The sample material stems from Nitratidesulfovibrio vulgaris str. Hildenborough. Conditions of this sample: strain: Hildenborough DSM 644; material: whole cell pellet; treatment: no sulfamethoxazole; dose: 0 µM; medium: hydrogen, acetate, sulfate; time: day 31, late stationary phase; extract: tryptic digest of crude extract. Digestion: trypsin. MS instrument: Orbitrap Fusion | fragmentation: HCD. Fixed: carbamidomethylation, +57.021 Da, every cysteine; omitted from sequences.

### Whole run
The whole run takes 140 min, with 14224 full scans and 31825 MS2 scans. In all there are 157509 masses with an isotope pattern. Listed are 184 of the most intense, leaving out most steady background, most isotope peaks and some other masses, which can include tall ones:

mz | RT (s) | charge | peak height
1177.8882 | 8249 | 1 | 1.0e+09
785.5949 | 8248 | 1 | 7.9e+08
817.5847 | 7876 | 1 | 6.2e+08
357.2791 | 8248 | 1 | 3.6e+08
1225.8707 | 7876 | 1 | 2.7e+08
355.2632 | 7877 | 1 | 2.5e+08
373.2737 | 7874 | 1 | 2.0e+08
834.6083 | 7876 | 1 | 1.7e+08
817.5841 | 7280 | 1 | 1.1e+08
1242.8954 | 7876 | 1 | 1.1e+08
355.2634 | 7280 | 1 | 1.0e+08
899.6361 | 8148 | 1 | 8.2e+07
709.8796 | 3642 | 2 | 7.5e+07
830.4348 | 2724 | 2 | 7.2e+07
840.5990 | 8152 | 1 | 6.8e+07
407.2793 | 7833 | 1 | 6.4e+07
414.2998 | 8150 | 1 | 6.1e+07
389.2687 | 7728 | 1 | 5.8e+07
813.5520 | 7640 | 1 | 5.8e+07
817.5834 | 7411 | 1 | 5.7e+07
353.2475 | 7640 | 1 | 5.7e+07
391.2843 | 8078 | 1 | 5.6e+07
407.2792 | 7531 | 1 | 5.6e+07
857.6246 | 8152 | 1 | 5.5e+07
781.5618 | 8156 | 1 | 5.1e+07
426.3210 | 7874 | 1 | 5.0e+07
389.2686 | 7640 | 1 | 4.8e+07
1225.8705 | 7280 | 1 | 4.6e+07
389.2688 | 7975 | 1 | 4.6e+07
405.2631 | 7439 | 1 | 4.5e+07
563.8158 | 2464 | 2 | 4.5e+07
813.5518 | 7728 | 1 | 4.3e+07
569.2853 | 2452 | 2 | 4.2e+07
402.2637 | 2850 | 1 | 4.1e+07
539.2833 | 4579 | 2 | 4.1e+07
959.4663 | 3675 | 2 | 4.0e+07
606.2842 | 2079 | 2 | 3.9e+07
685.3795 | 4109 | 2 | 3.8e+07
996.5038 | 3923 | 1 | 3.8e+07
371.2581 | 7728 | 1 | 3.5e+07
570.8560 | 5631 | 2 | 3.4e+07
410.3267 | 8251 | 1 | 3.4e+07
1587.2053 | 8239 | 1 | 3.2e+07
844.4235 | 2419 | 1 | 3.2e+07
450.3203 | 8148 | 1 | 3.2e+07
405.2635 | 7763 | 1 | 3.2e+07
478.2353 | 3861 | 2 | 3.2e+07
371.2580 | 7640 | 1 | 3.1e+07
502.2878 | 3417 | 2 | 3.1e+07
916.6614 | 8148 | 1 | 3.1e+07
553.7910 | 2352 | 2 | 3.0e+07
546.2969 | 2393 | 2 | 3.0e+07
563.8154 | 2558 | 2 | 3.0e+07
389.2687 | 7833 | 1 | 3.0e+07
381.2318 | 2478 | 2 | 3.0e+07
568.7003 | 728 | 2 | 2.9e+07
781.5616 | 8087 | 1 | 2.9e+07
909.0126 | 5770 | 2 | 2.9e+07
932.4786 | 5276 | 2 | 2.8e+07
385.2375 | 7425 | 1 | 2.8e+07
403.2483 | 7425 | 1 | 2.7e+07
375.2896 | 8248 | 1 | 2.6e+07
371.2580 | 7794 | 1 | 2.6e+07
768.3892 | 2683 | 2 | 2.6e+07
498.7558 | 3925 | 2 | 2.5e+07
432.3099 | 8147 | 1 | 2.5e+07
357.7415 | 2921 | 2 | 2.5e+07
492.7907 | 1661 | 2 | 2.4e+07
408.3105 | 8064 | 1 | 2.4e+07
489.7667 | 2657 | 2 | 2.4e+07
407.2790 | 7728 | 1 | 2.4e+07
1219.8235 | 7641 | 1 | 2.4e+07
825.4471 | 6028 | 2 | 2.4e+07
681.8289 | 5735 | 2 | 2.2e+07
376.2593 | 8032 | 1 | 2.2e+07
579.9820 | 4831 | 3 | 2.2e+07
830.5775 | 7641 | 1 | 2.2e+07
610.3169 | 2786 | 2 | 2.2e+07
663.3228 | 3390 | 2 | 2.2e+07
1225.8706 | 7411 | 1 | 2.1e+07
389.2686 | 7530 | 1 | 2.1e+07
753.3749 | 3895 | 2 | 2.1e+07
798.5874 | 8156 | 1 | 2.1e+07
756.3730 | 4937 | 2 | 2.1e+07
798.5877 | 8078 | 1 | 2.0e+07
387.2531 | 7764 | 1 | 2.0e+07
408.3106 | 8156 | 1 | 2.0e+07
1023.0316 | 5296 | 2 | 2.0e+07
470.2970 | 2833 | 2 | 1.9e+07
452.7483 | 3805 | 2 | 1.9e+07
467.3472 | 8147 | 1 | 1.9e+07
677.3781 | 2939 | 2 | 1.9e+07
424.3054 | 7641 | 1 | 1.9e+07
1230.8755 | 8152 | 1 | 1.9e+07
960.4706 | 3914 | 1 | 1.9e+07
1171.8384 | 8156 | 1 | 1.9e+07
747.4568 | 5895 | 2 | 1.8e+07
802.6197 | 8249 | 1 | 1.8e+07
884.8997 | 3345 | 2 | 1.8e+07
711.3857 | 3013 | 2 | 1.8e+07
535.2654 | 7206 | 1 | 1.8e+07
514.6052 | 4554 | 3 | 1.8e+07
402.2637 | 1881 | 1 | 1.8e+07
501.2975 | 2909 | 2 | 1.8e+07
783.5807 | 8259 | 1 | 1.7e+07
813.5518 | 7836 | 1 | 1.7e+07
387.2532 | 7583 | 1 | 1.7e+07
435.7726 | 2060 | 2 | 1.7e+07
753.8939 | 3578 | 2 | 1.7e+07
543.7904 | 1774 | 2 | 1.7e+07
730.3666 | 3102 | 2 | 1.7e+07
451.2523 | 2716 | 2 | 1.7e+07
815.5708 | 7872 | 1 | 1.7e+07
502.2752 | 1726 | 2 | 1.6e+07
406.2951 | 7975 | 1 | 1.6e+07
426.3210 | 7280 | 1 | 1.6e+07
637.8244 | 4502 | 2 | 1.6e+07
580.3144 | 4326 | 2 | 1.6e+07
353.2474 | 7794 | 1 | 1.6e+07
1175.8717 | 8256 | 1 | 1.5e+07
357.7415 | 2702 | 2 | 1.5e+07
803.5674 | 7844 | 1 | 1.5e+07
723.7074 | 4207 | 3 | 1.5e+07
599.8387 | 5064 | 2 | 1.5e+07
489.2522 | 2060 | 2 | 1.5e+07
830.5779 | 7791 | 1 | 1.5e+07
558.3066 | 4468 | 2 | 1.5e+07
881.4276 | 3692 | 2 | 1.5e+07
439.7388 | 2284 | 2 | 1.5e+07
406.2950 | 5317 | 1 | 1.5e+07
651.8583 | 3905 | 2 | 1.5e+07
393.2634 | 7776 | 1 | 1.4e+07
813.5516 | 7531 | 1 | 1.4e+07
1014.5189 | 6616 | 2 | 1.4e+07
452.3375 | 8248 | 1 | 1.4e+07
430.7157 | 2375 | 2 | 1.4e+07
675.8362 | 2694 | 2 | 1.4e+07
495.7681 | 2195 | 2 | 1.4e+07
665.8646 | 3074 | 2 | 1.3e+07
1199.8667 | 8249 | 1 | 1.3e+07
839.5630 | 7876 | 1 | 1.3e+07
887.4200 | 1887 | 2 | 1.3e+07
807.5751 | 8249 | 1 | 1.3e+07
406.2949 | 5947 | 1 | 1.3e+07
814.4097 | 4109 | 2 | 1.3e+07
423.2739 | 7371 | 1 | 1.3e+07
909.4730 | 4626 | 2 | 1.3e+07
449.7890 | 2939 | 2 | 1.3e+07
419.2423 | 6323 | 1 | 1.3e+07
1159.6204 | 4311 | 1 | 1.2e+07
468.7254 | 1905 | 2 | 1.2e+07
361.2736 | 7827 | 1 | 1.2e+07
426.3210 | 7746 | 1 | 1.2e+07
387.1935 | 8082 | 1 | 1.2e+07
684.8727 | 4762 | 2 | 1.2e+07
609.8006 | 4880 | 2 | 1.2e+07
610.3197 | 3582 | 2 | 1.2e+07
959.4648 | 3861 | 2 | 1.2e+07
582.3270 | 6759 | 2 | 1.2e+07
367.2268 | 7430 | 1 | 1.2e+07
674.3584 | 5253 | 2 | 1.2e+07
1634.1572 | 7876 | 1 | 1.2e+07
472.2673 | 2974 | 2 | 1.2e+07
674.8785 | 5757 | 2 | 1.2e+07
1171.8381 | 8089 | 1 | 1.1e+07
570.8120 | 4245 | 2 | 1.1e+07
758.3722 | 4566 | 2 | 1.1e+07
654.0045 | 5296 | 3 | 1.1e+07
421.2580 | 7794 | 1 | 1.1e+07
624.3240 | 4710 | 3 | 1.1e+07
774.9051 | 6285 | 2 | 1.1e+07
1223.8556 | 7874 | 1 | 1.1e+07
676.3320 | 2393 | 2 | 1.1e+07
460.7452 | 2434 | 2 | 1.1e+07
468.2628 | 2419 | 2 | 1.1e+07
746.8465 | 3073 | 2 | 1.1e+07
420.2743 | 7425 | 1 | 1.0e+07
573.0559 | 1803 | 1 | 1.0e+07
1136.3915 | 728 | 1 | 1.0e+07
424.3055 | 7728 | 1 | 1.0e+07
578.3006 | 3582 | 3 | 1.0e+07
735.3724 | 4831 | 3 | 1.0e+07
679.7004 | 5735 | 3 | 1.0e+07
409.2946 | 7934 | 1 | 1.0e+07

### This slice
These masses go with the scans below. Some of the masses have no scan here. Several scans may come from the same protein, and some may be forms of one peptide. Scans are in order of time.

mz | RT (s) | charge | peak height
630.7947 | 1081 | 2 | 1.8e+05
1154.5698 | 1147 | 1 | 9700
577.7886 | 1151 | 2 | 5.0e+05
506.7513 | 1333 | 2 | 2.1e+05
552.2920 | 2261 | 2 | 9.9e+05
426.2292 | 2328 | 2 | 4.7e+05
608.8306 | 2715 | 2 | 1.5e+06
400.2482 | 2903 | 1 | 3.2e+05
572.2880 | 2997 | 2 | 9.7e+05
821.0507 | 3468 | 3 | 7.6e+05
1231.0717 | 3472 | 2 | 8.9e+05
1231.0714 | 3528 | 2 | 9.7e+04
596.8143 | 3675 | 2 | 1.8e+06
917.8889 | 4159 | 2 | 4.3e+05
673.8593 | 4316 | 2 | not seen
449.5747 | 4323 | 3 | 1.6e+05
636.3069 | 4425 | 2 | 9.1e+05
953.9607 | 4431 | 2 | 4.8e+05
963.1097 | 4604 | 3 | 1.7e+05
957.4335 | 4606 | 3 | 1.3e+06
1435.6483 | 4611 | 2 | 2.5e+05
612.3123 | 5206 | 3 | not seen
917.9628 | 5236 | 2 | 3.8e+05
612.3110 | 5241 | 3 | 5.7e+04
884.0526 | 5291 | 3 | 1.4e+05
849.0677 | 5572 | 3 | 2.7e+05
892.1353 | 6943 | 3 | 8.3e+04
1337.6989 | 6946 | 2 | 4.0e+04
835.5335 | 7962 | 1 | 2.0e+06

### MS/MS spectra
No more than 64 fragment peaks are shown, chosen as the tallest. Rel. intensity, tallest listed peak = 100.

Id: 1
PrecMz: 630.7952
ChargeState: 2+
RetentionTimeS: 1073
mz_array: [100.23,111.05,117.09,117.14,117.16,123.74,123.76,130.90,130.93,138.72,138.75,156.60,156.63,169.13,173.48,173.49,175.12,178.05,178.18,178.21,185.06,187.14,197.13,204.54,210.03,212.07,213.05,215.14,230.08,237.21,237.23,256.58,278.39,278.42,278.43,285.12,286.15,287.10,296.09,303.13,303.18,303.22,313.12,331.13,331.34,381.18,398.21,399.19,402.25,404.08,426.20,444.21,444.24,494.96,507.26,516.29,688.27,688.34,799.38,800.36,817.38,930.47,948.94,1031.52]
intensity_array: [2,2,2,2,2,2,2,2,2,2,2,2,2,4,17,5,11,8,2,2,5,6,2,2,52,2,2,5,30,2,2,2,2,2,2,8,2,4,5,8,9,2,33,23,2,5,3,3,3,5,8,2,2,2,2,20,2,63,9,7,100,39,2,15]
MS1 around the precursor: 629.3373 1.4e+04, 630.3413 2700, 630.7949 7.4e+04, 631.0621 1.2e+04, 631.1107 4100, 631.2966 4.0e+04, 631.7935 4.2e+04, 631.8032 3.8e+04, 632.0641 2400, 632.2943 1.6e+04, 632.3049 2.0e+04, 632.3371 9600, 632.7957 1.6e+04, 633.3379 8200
Best candidate: DNTLEGDNVQR 0.99
Identified fragments: 175.12 -> y1, 187.14 -> TL-CO internal, 197.13 -> TL-H2O internal, 212.07 -> b2-H2O, 213.05 -> b2-NH3, 215.14 -> TL internal, 230.08 -> b2, 286.15 -> y2-NH3, 287.10 -> GDN internal, 303.13 -> a3, 303.18 -> y2, 313.12 -> b3-H2O, 331.13 -> b3, 402.25 -> y3, 426.20 -> b4-H2O, 444.21 -> b4, 507.26 -> y9-H2O(2+), 516.29 -> y4, 688.34 -> y6, 799.38 -> y7-H2O, 800.36 -> y7-NH3, 817.38 -> y7, 930.47 -> y8, 1031.52 -> y9

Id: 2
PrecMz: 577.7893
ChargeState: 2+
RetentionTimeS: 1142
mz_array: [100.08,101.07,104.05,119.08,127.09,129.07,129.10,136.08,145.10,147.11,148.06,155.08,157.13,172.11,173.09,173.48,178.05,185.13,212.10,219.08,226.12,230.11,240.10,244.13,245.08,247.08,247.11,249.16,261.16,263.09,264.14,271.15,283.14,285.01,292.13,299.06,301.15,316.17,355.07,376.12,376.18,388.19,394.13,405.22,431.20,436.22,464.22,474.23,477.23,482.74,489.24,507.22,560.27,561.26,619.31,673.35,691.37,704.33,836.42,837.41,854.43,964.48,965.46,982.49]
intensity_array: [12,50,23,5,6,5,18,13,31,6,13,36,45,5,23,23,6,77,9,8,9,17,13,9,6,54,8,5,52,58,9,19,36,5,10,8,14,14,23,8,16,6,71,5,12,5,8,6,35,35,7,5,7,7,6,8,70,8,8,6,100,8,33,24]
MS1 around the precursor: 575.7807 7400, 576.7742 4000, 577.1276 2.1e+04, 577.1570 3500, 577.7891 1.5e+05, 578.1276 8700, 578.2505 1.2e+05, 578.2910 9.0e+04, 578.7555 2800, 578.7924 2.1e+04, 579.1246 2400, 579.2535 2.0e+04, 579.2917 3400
Best candidate: ATQYLTTDNK 0.99
Identified fragments: 101.07 -> immonium Q, 129.10 -> y1-H2O, 136.08 -> immonium Y, 145.10 -> a2, 147.11 -> y1, 155.08 -> b2-H2O, 173.09 -> b2, 212.10 -> TQ-H2O internal, 230.11 -> TQ internal, 244.13 -> y2-NH3, 261.16 -> y2, 264.14 -> QY-CO internal, 283.14 -> b3-H2O, 292.13 -> QY internal, 301.15 -> b3, 376.18 -> y3, 405.22 -> QYL internal, 436.22 -> a4, 464.22 -> b4, 477.23 -> y4, 482.74 -> y8-H2O(2+), 560.27 -> b5-NH3, 561.26 -> y5-NH3, 673.35 -> y6-H2O, 691.37 -> y6, 836.42 -> y7-H2O, 837.41 -> y7-NH3, 854.43 -> y7, 964.48 -> y8-H2O, 965.46 -> y8-NH3, 982.49 -> y8

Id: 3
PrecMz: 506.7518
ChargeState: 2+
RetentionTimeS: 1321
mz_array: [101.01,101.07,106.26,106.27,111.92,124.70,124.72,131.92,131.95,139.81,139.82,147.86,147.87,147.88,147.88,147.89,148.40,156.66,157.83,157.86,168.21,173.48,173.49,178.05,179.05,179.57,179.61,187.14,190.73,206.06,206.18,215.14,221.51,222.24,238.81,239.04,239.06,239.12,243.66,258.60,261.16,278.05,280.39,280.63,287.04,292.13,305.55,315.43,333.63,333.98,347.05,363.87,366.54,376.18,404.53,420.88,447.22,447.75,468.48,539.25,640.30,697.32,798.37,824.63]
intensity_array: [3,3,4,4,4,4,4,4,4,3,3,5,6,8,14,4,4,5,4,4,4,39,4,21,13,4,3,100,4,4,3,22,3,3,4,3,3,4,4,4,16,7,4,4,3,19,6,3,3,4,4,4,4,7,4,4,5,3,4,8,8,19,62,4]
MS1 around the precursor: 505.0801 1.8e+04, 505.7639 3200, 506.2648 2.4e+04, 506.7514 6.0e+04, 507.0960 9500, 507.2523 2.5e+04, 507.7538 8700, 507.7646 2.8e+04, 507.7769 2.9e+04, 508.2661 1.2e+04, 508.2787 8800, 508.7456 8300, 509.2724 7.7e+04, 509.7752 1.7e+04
Best candidate: TLTGTYDGGK 0.99
Identified fragments: 187.14 -> a2, 215.14 -> b2, 261.16 -> y3, 376.18 -> y4, 447.22 -> y9-H2O(2+), 539.25 -> y5, 640.30 -> y6, 697.32 -> y7, 798.37 -> y8

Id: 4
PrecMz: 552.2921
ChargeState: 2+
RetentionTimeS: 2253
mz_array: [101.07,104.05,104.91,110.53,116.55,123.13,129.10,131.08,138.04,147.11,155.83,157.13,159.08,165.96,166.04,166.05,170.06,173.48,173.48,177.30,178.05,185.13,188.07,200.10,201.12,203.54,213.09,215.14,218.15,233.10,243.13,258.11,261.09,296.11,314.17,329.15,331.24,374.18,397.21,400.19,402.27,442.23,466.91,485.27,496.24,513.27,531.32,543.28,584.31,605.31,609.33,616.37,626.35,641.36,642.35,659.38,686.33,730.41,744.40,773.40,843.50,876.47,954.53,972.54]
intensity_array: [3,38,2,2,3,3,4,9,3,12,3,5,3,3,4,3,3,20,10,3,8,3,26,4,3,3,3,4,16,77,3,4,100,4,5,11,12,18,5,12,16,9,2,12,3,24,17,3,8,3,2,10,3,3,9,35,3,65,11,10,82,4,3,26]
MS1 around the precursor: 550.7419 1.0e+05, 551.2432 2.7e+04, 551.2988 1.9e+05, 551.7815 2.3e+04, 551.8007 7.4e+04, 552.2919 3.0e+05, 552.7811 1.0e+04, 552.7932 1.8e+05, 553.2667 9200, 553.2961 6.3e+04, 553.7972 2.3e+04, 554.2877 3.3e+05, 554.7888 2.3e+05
Best candidate: MELAQEAIAK 0.99
Identified fragments: 101.07 -> immonium Q, 104.05 -> immonium M, 129.10 -> y1-H2O, 147.11 -> y1, 157.13 -> LA-CO internal, 185.13 -> LA internal, 200.10 -> AQ internal, 201.12 -> y2-NH3, 215.14 -> EL-CO internal, 218.15 -> y2, 233.10 -> a2, 243.13 -> EL internal, 258.11 -> QE internal, 261.09 -> b2, 314.17 -> ELA internal, 329.15 -> AQE internal, 331.24 -> y3, 374.18 -> b3, 400.19 -> AQEA internal, 402.27 -> y4, 442.23 -> ELAQ internal, 531.32 -> y5, 641.36 -> y6-H2O, 642.35 -> y6-NH3, 659.38 -> y6, 730.41 -> y7, 843.50 -> y8, 954.53 -> y9-H2O, 972.54 -> y9

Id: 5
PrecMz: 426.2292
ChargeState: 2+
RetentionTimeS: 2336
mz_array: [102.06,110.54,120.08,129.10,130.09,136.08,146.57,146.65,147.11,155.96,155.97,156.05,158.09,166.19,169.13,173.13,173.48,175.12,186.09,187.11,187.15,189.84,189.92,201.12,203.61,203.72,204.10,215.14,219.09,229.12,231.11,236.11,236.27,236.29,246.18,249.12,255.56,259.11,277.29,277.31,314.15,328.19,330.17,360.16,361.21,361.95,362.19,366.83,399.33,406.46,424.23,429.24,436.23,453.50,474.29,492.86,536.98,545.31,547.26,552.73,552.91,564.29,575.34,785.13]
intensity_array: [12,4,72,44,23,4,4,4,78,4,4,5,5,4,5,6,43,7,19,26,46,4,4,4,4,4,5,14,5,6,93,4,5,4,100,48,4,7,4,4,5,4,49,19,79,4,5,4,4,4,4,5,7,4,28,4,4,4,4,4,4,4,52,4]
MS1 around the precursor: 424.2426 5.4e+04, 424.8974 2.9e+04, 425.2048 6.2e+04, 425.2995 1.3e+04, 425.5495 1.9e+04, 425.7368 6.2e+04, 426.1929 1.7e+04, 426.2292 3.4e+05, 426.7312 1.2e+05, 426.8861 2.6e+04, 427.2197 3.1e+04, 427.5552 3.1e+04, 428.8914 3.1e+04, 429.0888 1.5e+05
Best candidate: EFTIDVK 0.99
Identified fragments: 102.06 -> a1, 120.08 -> immonium F, 129.10 -> y1-H2O, 130.09 -> y1-NH3, 147.11 -> y1, 187.15 -> TI-CO internal, 201.12 -> ID-CO internal, 215.14 -> TI internal, 229.12 -> ID internal, 246.18 -> y2, 249.12 -> a2, 259.11 -> b2-H2O, 328.19 -> IDV internal, 330.17 -> TID internal, 360.16 -> b3-H2O, 361.21 -> y3, 429.24 -> TIDV internal, 474.29 -> y4, 575.34 -> y5

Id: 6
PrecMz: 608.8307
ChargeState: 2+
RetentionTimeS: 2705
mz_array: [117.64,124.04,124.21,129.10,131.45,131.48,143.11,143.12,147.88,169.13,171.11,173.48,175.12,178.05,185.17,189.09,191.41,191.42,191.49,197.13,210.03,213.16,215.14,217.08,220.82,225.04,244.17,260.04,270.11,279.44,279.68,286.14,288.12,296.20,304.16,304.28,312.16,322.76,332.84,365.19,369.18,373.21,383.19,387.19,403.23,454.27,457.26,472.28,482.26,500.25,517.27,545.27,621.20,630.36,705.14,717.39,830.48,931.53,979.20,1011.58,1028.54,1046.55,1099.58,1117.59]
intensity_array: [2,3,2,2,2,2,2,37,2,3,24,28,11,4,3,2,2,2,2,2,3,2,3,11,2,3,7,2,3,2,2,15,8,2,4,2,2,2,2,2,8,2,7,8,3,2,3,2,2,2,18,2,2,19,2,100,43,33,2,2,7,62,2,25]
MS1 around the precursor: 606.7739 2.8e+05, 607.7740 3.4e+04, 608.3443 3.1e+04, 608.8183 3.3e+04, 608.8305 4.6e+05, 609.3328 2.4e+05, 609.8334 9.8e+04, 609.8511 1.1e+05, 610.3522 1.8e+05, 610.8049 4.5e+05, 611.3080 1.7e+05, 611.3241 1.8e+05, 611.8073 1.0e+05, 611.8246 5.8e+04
Best candidate: VADTLSLNVER 0.99
Identified fragments: 143.12 -> a2, 171.11 -> b2, 175.12 -> y1, 189.09 -> DT-CO internal, 197.13 -> TL-H2O internal, 215.14 -> TL internal, 217.08 -> DT internal, 270.11 -> ADT-H2O internal, 286.14 -> b3, 288.12 -> ADT internal, 304.16 -> y2, 369.18 -> b4-H2O, 387.19 -> b4, 403.23 -> y3, 457.26 -> y8-H2O(2+), 482.26 -> b5-H2O, 500.25 -> y4-NH3, 517.27 -> y4, 630.36 -> y5, 717.39 -> y6, 830.48 -> y7, 931.53 -> y8, 1028.54 -> y9-H2O, 1046.55 -> y9, 1099.58 -> y10-H2O, 1117.59 -> y10

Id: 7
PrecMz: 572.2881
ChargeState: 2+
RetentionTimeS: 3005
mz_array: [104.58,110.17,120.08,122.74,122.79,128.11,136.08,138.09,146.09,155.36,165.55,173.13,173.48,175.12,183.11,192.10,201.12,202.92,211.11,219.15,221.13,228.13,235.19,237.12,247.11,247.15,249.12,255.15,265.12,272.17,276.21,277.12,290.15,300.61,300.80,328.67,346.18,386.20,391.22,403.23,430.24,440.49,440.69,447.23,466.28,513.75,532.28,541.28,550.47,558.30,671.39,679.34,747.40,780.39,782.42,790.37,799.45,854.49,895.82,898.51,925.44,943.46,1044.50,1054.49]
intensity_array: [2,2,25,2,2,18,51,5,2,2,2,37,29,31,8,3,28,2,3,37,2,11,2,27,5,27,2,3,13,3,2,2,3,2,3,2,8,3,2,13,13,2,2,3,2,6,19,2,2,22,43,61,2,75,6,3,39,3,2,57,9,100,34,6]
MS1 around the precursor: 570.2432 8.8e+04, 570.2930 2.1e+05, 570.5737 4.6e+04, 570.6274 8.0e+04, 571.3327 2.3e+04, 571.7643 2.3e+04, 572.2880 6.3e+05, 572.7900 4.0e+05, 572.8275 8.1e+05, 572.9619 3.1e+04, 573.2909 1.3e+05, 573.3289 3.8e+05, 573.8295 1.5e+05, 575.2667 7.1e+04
Best candidate: VTYTFELDR 0.99
Identified fragments: 120.08 -> immonium F, 136.08 -> immonium Y, 173.13 -> a2, 175.12 -> y1, 183.11 -> b2-H2O, 201.12 -> b2, 221.13 -> TF-CO internal, 237.12 -> TY-CO internal, 247.11 -> TY-H2O internal, 249.12 -> TF internal, 265.12 -> TY internal, 277.12 -> FE internal, 290.15 -> y2, 346.18 -> b3-H2O, 386.20 -> y3-NH3, 403.23 -> y3, 447.23 -> b4-H2O, 513.75 -> y8-H2O(2+), 532.28 -> y4, 679.34 -> y5, 780.39 -> y6, 925.44 -> y7-H2O, 943.46 -> y7, 1044.50 -> y8
Probably mixed in: FVVQLQGTPR (2+), giving 247.15 -> b2, 272.17 -> y2, 430.24 -> y4, 558.30 -> y5, 671.39 -> y6, 799.45 -> y7, 898.51 -> y8

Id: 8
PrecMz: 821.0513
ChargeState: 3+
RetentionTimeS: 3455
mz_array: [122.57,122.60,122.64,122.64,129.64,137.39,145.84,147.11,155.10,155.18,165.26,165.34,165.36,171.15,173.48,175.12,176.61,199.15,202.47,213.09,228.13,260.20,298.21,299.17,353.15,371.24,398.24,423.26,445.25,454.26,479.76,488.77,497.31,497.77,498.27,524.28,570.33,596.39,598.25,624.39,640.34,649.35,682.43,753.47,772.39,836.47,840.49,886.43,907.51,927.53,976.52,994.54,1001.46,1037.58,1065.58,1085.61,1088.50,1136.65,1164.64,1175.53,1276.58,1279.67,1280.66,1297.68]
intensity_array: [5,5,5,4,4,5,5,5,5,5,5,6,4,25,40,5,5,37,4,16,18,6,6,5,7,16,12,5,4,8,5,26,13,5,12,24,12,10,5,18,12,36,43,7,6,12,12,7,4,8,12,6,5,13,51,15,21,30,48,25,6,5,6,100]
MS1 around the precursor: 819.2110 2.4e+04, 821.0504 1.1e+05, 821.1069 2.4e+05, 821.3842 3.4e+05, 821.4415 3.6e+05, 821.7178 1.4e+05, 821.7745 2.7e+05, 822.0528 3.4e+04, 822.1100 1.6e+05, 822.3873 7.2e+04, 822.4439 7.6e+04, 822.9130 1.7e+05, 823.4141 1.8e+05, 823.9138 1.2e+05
Best candidate: VVVQAVDNSDGTTSSDNSDFYIK 0.99
Identified fragments: 147.11 -> y1, 171.15 -> a2, 199.15 -> b2, 260.20 -> y2, 298.21 -> b3, 299.17 -> VQA internal, 398.24 -> VVQA internal, 423.26 -> y3, 497.31 -> b5, 570.33 -> y4, 596.39 -> b6, 772.39 -> y6, 886.43 -> y7, 1001.46 -> y8, 1088.50 -> y9, 1175.53 -> y10, 1276.58 -> y11
Probably mixed in: VVRPATPDASAVPDGTSSAPTLPVR (3+), giving 175.12 -> y1, 371.24 -> y3, 624.39 -> b6, 682.43 -> y6, 753.47 -> y7, 836.47 -> b8, 840.49 -> y8, 927.53 -> y9, 994.54 -> b10, 1065.58 -> b11, 1085.61 -> y11, 1164.64 -> b12, 1297.68 -> y13

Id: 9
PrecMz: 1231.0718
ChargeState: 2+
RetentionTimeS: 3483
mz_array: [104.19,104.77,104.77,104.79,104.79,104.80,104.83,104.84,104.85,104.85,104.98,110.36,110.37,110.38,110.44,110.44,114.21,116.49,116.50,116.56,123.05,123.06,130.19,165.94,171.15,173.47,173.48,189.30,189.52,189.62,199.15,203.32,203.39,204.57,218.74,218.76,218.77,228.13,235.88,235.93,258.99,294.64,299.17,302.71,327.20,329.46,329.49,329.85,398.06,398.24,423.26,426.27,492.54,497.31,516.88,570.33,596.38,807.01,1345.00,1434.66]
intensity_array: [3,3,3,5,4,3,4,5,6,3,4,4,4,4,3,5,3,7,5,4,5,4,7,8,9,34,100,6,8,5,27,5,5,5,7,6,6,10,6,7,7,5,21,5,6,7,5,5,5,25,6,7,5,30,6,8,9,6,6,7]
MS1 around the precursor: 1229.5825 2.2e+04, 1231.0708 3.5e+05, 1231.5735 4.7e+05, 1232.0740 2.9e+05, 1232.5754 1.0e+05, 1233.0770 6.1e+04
The same neutral mass as scan 8, in a different charge state and at about the same time. Shared peaks include that scan's b2, b5, b6, y3 and y4.
Best candidate: VVVQAVDNSDGTTSSDNSDFYIK 0.90
Identified fragments: 171.15 -> a2, 199.15 -> b2, 423.26 -> y3, 426.27 -> b4, 497.31 -> b5, 570.33 -> y4, 596.38 -> b6, 1434.66 -> y13

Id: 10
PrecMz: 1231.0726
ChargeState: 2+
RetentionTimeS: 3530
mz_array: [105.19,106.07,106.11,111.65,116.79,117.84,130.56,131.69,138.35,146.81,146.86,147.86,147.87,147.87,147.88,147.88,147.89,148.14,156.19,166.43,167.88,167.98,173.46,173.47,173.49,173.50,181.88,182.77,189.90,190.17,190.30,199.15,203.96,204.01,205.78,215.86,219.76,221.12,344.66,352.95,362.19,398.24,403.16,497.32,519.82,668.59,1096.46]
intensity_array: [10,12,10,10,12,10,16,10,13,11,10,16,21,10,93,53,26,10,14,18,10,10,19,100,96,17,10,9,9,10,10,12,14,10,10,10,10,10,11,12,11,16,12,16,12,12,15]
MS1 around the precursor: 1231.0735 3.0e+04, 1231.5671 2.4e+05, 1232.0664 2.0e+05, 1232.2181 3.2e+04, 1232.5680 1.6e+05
Best candidate: VVVQAVDNSDGTTSSDNSDFYIK 0.60
Identified fragments: 199.15 -> b2, 497.32 -> b5

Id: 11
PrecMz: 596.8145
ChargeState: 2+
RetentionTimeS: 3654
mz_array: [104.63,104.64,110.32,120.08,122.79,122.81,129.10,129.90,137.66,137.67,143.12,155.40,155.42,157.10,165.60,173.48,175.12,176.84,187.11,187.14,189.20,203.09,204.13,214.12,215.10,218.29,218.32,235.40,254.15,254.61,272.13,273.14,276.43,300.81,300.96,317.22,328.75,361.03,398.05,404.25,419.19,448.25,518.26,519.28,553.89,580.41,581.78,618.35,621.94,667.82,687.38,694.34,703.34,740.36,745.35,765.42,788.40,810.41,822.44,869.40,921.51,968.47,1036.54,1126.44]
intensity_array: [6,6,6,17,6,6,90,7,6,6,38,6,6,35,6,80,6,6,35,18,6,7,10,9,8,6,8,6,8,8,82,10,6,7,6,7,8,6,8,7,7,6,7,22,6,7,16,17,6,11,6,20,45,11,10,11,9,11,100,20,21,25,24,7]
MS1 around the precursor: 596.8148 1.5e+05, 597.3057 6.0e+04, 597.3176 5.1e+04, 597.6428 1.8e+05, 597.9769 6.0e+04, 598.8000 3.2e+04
Best candidate: GVDVGFVDSIGK 0.99
Identified fragments: 120.08 -> immonium F, 129.10 -> a2, 157.10 -> b2, 187.11 -> y2-NH3, 204.13 -> y2, 215.10 -> VD internal, 272.13 -> b3, 317.22 -> y3, 404.25 -> y4, 419.19 -> DVGF internal, 519.28 -> y5, 618.35 -> y6, 765.42 -> y7, 822.44 -> y8, 921.51 -> y9, 1036.54 -> y10

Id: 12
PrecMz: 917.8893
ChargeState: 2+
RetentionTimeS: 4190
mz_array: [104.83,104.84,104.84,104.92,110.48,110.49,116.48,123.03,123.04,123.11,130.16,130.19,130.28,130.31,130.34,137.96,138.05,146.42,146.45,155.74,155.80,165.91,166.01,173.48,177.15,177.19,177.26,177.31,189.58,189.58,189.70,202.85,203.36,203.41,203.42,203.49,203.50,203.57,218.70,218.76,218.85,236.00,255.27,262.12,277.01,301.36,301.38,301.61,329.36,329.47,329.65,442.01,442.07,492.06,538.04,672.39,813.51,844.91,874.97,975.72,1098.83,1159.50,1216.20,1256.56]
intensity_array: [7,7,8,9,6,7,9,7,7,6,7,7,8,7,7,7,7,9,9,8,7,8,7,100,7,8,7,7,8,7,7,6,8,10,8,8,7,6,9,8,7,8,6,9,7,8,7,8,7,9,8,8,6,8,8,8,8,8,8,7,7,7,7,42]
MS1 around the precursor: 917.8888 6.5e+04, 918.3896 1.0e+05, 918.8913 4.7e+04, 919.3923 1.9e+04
Best candidate: FNMDAPGSFYTGGEGER 0.60
Identified fragments: 262.12 -> b2, 1159.50 -> y11, 1256.56 -> y12

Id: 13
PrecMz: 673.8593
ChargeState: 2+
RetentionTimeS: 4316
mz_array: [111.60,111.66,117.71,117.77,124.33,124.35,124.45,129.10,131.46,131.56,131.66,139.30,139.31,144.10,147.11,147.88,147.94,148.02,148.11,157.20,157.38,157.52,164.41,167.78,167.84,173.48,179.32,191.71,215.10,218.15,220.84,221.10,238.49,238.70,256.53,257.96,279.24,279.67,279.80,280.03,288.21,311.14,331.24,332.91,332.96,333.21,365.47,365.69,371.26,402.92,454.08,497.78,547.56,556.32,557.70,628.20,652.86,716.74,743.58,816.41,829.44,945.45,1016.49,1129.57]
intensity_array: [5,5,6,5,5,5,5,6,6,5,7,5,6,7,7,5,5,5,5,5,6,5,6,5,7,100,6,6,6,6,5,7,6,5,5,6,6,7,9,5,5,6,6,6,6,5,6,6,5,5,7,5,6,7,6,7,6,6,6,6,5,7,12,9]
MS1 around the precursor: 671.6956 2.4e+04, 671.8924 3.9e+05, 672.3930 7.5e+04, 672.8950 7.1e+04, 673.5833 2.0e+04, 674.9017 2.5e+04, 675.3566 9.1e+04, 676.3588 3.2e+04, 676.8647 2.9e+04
Relative to scan 4, the neutral mass is about 243.13 Da heavier. Recurring here: scan 4's y1, y2 and y3.
Best candidate: SRMELAQEAIAK 0.90
Identified fragments: 129.10 -> y1-H2O, 147.11 -> y1, 218.15 -> y2, 331.24 -> y3, 816.41 -> b7, 945.45 -> b8, 1016.49 -> b9, 1129.57 -> b10

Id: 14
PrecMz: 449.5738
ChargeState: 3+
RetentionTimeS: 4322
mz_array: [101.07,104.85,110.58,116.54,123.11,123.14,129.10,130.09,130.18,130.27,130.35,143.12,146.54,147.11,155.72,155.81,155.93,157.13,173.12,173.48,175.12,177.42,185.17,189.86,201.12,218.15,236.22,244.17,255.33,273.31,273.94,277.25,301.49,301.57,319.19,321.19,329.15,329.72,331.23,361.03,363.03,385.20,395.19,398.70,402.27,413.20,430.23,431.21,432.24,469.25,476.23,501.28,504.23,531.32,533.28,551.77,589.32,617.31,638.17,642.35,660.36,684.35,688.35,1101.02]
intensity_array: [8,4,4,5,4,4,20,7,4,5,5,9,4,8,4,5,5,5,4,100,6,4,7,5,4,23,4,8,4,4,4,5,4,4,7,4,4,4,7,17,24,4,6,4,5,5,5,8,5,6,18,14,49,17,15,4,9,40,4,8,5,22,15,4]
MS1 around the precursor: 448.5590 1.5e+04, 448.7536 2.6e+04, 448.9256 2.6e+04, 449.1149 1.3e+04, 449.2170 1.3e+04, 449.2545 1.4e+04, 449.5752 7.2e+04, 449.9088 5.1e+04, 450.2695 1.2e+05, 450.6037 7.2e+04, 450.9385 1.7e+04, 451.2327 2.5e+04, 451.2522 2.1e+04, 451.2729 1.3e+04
Same neutral mass as scan 13, at another charge and at about the same time. The peaks in common include that scan's y1, y2 and y3.
Best candidate: SRMELAQEAIAK 0.99
Identified fragments: 101.07 -> immonium Q, 129.10 -> y1-H2O, 130.09 -> y1-NH3, 147.11 -> y1, 201.12 -> y2-NH3, 218.15 -> y2, 321.19 -> y6-H2O(2+), 329.15 -> AQE internal, 331.23 -> y3, 402.27 -> y4, 476.23 -> a4, 504.23 -> b4, 531.32 -> y5, 589.32 -> a5, 617.31 -> b5, 642.35 -> y6-NH3, 660.36 -> a6, 688.35 -> b6

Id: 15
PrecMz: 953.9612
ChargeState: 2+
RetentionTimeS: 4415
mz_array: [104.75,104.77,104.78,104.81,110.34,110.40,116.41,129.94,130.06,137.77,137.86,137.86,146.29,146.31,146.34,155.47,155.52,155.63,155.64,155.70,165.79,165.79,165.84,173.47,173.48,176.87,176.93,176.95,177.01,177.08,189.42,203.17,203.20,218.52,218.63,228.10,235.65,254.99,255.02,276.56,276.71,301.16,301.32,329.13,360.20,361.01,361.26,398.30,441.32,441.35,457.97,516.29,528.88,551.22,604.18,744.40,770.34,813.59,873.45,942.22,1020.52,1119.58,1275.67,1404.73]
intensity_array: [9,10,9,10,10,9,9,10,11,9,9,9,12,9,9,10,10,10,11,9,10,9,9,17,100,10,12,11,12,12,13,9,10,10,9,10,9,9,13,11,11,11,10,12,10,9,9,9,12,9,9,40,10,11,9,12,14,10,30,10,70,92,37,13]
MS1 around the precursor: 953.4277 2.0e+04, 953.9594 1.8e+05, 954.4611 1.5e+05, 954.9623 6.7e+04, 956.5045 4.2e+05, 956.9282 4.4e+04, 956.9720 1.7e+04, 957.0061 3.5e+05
Best candidate: TSGEQEGVVFELDGVANR 0.90
Identified fragments: 228.10 -> b3-H2O, 360.20 -> y3, 516.29 -> y5, 744.40 -> y7, 770.34 -> b8-H2O, 873.45 -> y8, 1020.52 -> y9, 1119.58 -> y10, 1275.67 -> y12, 1404.73 -> y13

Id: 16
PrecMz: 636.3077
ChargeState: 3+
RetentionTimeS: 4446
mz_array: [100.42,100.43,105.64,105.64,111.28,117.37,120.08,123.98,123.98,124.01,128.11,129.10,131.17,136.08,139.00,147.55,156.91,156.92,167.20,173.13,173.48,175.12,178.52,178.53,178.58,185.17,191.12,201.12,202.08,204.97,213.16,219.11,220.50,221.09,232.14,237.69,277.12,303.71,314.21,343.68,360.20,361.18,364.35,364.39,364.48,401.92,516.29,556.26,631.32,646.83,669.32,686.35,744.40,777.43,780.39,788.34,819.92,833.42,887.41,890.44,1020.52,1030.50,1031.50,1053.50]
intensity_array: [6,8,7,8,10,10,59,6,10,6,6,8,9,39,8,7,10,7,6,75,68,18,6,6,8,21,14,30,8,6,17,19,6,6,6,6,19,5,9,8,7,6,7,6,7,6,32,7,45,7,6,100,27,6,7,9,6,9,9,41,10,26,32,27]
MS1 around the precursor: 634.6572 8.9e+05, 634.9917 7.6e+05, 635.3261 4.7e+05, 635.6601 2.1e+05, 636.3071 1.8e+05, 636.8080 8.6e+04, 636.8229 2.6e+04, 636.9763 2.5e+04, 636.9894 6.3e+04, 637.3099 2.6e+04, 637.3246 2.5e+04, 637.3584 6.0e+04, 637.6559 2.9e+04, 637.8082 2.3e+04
Same neutral mass as scan 15, at another charge. The peaks in common include scan 15's y3, y5, y7 and y9.
Best candidate: TSGEQEGVVFELDGVANR 0.90
Identified fragments: 120.08 -> immonium F, 175.12 -> y1, 360.20 -> y3, 516.29 -> y5, 631.32 -> y6, 744.40 -> y7, 788.34 -> b8, 887.41 -> b9, 1020.52 -> y9

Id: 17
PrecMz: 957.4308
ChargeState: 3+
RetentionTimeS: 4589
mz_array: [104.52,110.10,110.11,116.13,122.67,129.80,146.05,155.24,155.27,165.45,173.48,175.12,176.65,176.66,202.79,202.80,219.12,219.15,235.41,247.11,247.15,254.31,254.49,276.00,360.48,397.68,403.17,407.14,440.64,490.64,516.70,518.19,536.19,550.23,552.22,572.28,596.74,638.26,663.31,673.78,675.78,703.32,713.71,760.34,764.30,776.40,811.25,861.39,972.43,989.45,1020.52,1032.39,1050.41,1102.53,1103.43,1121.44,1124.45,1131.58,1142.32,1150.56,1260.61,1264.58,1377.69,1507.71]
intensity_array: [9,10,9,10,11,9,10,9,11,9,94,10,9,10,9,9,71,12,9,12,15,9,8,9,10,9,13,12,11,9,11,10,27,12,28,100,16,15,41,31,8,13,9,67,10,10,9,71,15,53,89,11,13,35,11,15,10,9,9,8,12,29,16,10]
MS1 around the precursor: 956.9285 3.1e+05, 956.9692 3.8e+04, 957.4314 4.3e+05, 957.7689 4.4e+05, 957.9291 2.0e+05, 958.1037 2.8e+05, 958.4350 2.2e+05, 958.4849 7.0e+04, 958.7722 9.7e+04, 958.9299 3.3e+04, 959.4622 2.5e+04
Best candidate: FVPGGGTDYDDATAATASALQTGMPNADR 0.90
Identified fragments: 175.12 -> y1, 219.15 -> a2, 247.15 -> b2, 572.28 -> y5, 703.32 -> y6, 760.34 -> y7, 861.39 -> y8, 972.43 -> y9-NH3, 989.45 -> y9, 1102.53 -> y10, 1124.45 -> b11, 1260.61 -> y12
Probably mixed in: M[Oxidation]VCELDEPFILCNEK (2+), giving 247.11 -> b2, 407.14 -> b3, 536.19 -> b4, 550.23 -> y4, 663.31 -> y5, 764.30 -> b6, 776.40 -> y6, 1020.52 -> y8, 1264.58 -> y10

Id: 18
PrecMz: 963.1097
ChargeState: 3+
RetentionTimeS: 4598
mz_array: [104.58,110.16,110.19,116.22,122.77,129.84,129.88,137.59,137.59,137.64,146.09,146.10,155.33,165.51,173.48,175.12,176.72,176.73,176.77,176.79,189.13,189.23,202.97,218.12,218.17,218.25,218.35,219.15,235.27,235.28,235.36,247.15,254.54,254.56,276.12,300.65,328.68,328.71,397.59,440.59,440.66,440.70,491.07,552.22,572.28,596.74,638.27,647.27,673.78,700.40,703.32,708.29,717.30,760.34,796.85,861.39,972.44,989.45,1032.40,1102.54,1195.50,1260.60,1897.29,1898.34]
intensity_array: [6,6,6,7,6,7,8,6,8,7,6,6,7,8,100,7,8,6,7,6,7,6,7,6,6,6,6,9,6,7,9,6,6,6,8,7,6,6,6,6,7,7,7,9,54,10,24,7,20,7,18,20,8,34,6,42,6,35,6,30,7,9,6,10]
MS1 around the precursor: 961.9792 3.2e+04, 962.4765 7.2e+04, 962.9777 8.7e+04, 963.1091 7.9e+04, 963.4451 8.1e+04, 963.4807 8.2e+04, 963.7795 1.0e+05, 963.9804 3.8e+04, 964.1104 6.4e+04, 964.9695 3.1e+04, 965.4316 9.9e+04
Best candidate: FVP[Oxidation]GGGTDYDDATAATASALQTGMPNADR at M+1 0.35
Identified fragments: 175.12 -> y1, 219.15 -> a2, 247.15 -> b2, 572.28 -> y5, 703.32 -> y6, 760.34 -> y7, 861.39 -> y8, 989.45 -> y9, 1102.54 -> y10, 1260.60 -> y12

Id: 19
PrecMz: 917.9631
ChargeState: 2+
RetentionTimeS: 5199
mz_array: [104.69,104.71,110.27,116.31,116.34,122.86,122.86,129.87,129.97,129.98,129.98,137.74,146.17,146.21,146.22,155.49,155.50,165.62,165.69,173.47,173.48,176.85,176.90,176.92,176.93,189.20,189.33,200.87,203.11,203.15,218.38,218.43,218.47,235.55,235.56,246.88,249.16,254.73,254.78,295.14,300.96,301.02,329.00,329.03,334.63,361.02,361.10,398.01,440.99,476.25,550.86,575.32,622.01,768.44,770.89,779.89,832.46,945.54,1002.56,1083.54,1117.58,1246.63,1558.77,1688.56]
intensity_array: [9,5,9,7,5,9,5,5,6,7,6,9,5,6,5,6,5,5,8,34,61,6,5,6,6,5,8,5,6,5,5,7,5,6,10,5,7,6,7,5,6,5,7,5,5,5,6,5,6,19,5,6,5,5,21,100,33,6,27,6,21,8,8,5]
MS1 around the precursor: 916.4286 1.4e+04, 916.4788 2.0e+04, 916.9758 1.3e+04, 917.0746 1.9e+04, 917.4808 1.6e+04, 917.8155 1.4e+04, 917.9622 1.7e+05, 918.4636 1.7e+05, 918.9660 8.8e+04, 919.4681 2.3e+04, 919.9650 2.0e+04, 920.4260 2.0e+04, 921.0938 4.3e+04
Best candidate: YLPGGTEDGLGSLVTAER 0.90
Identified fragments: 249.16 -> a2, 476.25 -> y4, 575.32 -> y5, 770.89 -> y16-H2O(2+), 779.89 -> y16(2+), 832.46 -> y8, 945.54 -> y9, 1002.56 -> y10, 1117.58 -> y11, 1246.63 -> y12, 1558.77 -> y16

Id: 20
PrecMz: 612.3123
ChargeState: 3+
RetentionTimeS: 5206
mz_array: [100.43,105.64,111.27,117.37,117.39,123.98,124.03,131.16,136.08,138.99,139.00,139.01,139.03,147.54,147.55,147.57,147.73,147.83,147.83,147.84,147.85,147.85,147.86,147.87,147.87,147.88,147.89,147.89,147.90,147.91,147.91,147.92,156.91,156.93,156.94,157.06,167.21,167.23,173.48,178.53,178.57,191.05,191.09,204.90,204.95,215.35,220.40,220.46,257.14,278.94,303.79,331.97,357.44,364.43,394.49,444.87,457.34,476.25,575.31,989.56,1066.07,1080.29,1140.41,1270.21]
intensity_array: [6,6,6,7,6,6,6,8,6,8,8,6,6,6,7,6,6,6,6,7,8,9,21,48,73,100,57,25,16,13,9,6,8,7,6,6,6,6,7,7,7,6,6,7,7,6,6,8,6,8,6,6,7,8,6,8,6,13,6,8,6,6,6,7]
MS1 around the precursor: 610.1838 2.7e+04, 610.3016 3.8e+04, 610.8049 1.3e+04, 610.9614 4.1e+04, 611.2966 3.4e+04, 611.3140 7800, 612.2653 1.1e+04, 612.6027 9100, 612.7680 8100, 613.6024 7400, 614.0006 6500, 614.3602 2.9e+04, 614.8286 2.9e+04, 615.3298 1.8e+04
Best candidate: YLPGGTEDGLGSLVTAER 0.60
Identified fragments: 136.08 -> immonium Y, 476.25 -> y4, 575.31 -> y5

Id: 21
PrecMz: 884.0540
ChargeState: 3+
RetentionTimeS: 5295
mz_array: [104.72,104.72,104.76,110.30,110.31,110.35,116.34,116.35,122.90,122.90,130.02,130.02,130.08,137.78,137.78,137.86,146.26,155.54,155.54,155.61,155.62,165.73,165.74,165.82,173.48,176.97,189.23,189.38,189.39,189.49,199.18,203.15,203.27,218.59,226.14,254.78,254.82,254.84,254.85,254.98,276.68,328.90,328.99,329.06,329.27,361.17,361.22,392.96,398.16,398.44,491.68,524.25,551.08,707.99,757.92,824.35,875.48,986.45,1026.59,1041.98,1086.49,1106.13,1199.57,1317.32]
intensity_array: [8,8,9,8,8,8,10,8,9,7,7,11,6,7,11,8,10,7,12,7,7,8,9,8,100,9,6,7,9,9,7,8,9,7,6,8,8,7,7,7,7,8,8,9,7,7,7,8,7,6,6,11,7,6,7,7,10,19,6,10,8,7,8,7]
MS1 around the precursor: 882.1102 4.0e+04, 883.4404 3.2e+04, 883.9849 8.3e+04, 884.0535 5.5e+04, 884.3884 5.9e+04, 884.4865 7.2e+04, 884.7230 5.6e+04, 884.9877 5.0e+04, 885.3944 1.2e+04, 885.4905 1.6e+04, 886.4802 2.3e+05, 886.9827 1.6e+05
Best candidate: AGSDGYQSFAGDHGTLYVNADGEYR 0.60
Identified fragments: 524.25 -> y4, 824.35 -> y7, 986.45 -> y18(2+), 1041.98 -> y19-NH3(2+), 1086.49 -> y9, 1199.57 -> y10

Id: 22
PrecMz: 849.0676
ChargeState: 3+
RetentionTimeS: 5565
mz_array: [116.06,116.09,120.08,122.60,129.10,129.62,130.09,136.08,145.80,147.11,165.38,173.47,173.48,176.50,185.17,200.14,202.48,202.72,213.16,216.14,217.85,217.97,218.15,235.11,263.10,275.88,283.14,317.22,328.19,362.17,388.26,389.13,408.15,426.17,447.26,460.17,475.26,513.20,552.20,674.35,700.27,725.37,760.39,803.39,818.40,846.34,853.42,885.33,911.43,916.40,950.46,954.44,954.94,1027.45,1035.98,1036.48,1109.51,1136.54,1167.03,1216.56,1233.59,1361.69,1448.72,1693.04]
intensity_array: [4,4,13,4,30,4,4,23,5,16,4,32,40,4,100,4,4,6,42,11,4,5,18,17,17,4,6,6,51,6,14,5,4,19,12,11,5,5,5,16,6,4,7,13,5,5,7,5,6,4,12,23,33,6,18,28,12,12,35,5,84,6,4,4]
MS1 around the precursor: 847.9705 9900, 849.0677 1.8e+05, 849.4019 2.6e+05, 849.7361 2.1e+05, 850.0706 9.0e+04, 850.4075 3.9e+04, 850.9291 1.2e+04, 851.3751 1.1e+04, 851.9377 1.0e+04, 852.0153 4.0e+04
Best candidate: IVDFYSDADASKPWFEGNDAVAK 0.99
Identified fragments: 120.08 -> immonium F, 129.10 -> y1-H2O, 130.09 -> y1-NH3, 136.08 -> immonium Y, 147.11 -> y1, 185.17 -> a2, 200.14 -> y2-H2O, 213.16 -> b2, 216.14 -> SK internal, 218.15 -> y2, 235.11 -> DF-CO internal, 263.10 -> DF internal, 317.22 -> y3, 328.19 -> b3, 362.17 -> VDF internal, 388.26 -> y4, 389.13 -> SDAD internal, 426.17 -> DFY internal, 447.26 -> a4, 475.26 -> b4, 513.20 -> DFYS internal, 674.35 -> y7, 760.39 -> y14(2+), 803.39 -> y8, 853.42 -> y16(2+), 950.46 -> y9, 954.44 -> y18(2+), 954.94 -> y18(2+) iso1, 1035.98 -> y19(2+), 1036.48 -> y19(2+) iso1, 1109.51 -> y20(2+), 1136.54 -> y10, 1167.03 -> y21(2+), 1216.56 -> y22(2+), 1233.59 -> y11, 1361.69 -> y12, 1448.72 -> y13

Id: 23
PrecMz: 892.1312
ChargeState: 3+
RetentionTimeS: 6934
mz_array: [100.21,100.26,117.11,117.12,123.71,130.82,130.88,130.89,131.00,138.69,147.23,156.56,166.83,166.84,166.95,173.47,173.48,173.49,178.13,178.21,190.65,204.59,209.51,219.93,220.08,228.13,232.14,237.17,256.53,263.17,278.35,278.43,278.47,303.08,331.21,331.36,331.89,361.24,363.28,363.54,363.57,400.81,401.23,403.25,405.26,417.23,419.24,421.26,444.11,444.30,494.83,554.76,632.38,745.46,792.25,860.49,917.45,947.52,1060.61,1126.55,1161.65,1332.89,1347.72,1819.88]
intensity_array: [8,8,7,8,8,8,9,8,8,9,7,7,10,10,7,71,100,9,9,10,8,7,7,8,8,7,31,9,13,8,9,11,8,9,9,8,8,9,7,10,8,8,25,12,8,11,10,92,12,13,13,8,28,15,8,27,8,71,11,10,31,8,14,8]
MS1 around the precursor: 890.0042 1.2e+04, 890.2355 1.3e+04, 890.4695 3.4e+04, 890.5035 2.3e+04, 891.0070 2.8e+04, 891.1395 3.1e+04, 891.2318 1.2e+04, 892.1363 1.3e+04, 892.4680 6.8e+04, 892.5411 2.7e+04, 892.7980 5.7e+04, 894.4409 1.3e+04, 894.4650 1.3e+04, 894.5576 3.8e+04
Best candidate: INANGESITSVGIAGETISDLSTLVGR 0.90
Identified fragments: 228.13 -> b2, 232.14 -> y2, 331.21 -> y3, 444.30 -> y4, 632.38 -> y6, 745.46 -> y7, 860.49 -> y8, 947.52 -> y9, 1060.61 -> y10, 1126.55 -> b12-NH3, 1161.65 -> y11, 1347.72 -> y13

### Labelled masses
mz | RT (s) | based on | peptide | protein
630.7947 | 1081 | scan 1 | DNTLEGDNVQR | Hemolysin-type calcium-binding repeat protein (Q72DB7)
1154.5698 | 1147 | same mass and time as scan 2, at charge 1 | ATQYLTTDNK | Hemolysin-type calcium-binding repeat protein (Q72DB7)
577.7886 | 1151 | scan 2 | ATQYLTTDNK | Hemolysin-type calcium-binding repeat protein (Q72DB7)
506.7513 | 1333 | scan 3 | TLTGTYDGGK | Hemolysin-type calcium-binding repeat protein (Q72DB7)
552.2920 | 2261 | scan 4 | MELAQEAIAK | Hemolysin-type calcium-binding repeat protein (Q72DB7)
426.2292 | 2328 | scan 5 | EFTIDVK | Hemolysin-type calcium-binding repeat protein (Q72DB7)
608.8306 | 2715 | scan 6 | VADTLSLNVER | Hemolysin-type calcium-binding repeat protein (Q72DB7)
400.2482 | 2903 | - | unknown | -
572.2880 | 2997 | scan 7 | VTYTFELDR | Hemolysin-type calcium-binding repeat protein (Q72DB7)
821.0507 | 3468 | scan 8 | VVVQAVDNSDGTTSSDNSDFYIK | Hemolysin-type calcium-binding repeat protein (Q72DB7)
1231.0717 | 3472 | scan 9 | VVVQAVDNSDGTTSSDNSDFYIK | Hemolysin-type calcium-binding repeat protein (Q72DB7)
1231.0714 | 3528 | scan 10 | VVVQAVDNSDGTTSSDNSDFYIK (uncertain) | Hemolysin-type calcium-binding repeat protein (Q72DB7), if the peptide is right
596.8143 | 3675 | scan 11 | GVDVGFVDSIGK | Hemolysin-type calcium-binding repeat protein (Q72DB7)
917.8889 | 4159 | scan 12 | FNMDAPGSFYTGGEGER (uncertain) | Hemolysin-type calcium-binding repeat protein (Q72DB7), if the peptide is right
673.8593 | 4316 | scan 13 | SRMELAQEAIAK | Hemolysin-type calcium-binding repeat protein (Q72DB7)
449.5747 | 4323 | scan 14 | SRMELAQEAIAK | Hemolysin-type calcium-binding repeat protein (Q72DB7)
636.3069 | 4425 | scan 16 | TSGEQEGVVFELDGVANR | Hemolysin-type calcium-binding repeat protein (Q72DB7)
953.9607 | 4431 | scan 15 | TSGEQEGVVFELDGVANR | Hemolysin-type calcium-binding repeat protein (Q72DB7)
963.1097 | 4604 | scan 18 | FVP[Oxidation]GGGTDYDDATAATASALQTGMPNADR at M+1 (only a guess) | Hemolysin-type calcium-binding repeat protein (Q72DB7), if the peptide is right
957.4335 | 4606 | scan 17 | FVPGGGTDYDDATAATASALQTGMPNADR | Hemolysin-type calcium-binding repeat protein (Q72DB7)
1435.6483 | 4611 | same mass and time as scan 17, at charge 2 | FVPGGGTDYDDATAATASALQTGMPNADR | Hemolysin-type calcium-binding repeat protein (Q72DB7)
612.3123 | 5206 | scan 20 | YLPGGTEDGLGSLVTAER (uncertain) | Hemolysin-type calcium-binding repeat protein (Q72DB7), if the peptide is right
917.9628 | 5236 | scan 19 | YLPGGTEDGLGSLVTAER | Hemolysin-type calcium-binding repeat protein (Q72DB7)
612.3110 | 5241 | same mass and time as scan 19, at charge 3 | YLPGGTEDGLGSLVTAER | Hemolysin-type calcium-binding repeat protein (Q72DB7)
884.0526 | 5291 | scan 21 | AGSDGYQSFAGDHGTLYVNADGEYR (uncertain) | Hemolysin-type calcium-binding repeat protein (Q72DB7), if the peptide is right
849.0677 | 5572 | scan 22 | IVDFYSDADASKPWFEGNDAVAK | Hemolysin-type calcium-binding repeat protein (Q72DB7)
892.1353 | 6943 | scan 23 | INANGESITSVGIAGETISDLSTLVGR | Hemolysin-type calcium-binding repeat protein (Q72DB7)
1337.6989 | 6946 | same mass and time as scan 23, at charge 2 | INANGESITSVGIAGETISDLSTLVGR | Hemolysin-type calcium-binding repeat protein (Q72DB7)
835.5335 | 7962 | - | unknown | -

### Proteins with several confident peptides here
- Scans 1, 2, 3, 4, 5, 6, 7, 8, 9, 11, 13, 14, 15, 16, 17, 19, 22 and 23: 15 peptides of Hemolysin-type calcium-binding repeat protein (DVU_1012, Q72DB7). These scans cover residues 1403-1427, 1469-1477, 1602-1619, 1669-1703, 1750-1759, 1870-1896, 2082-2092, 2189-2199, 2264-2275 and 2290-2351 of its 3038 residues. Scans 10, 12, 18, 20 and 21 may belong here too.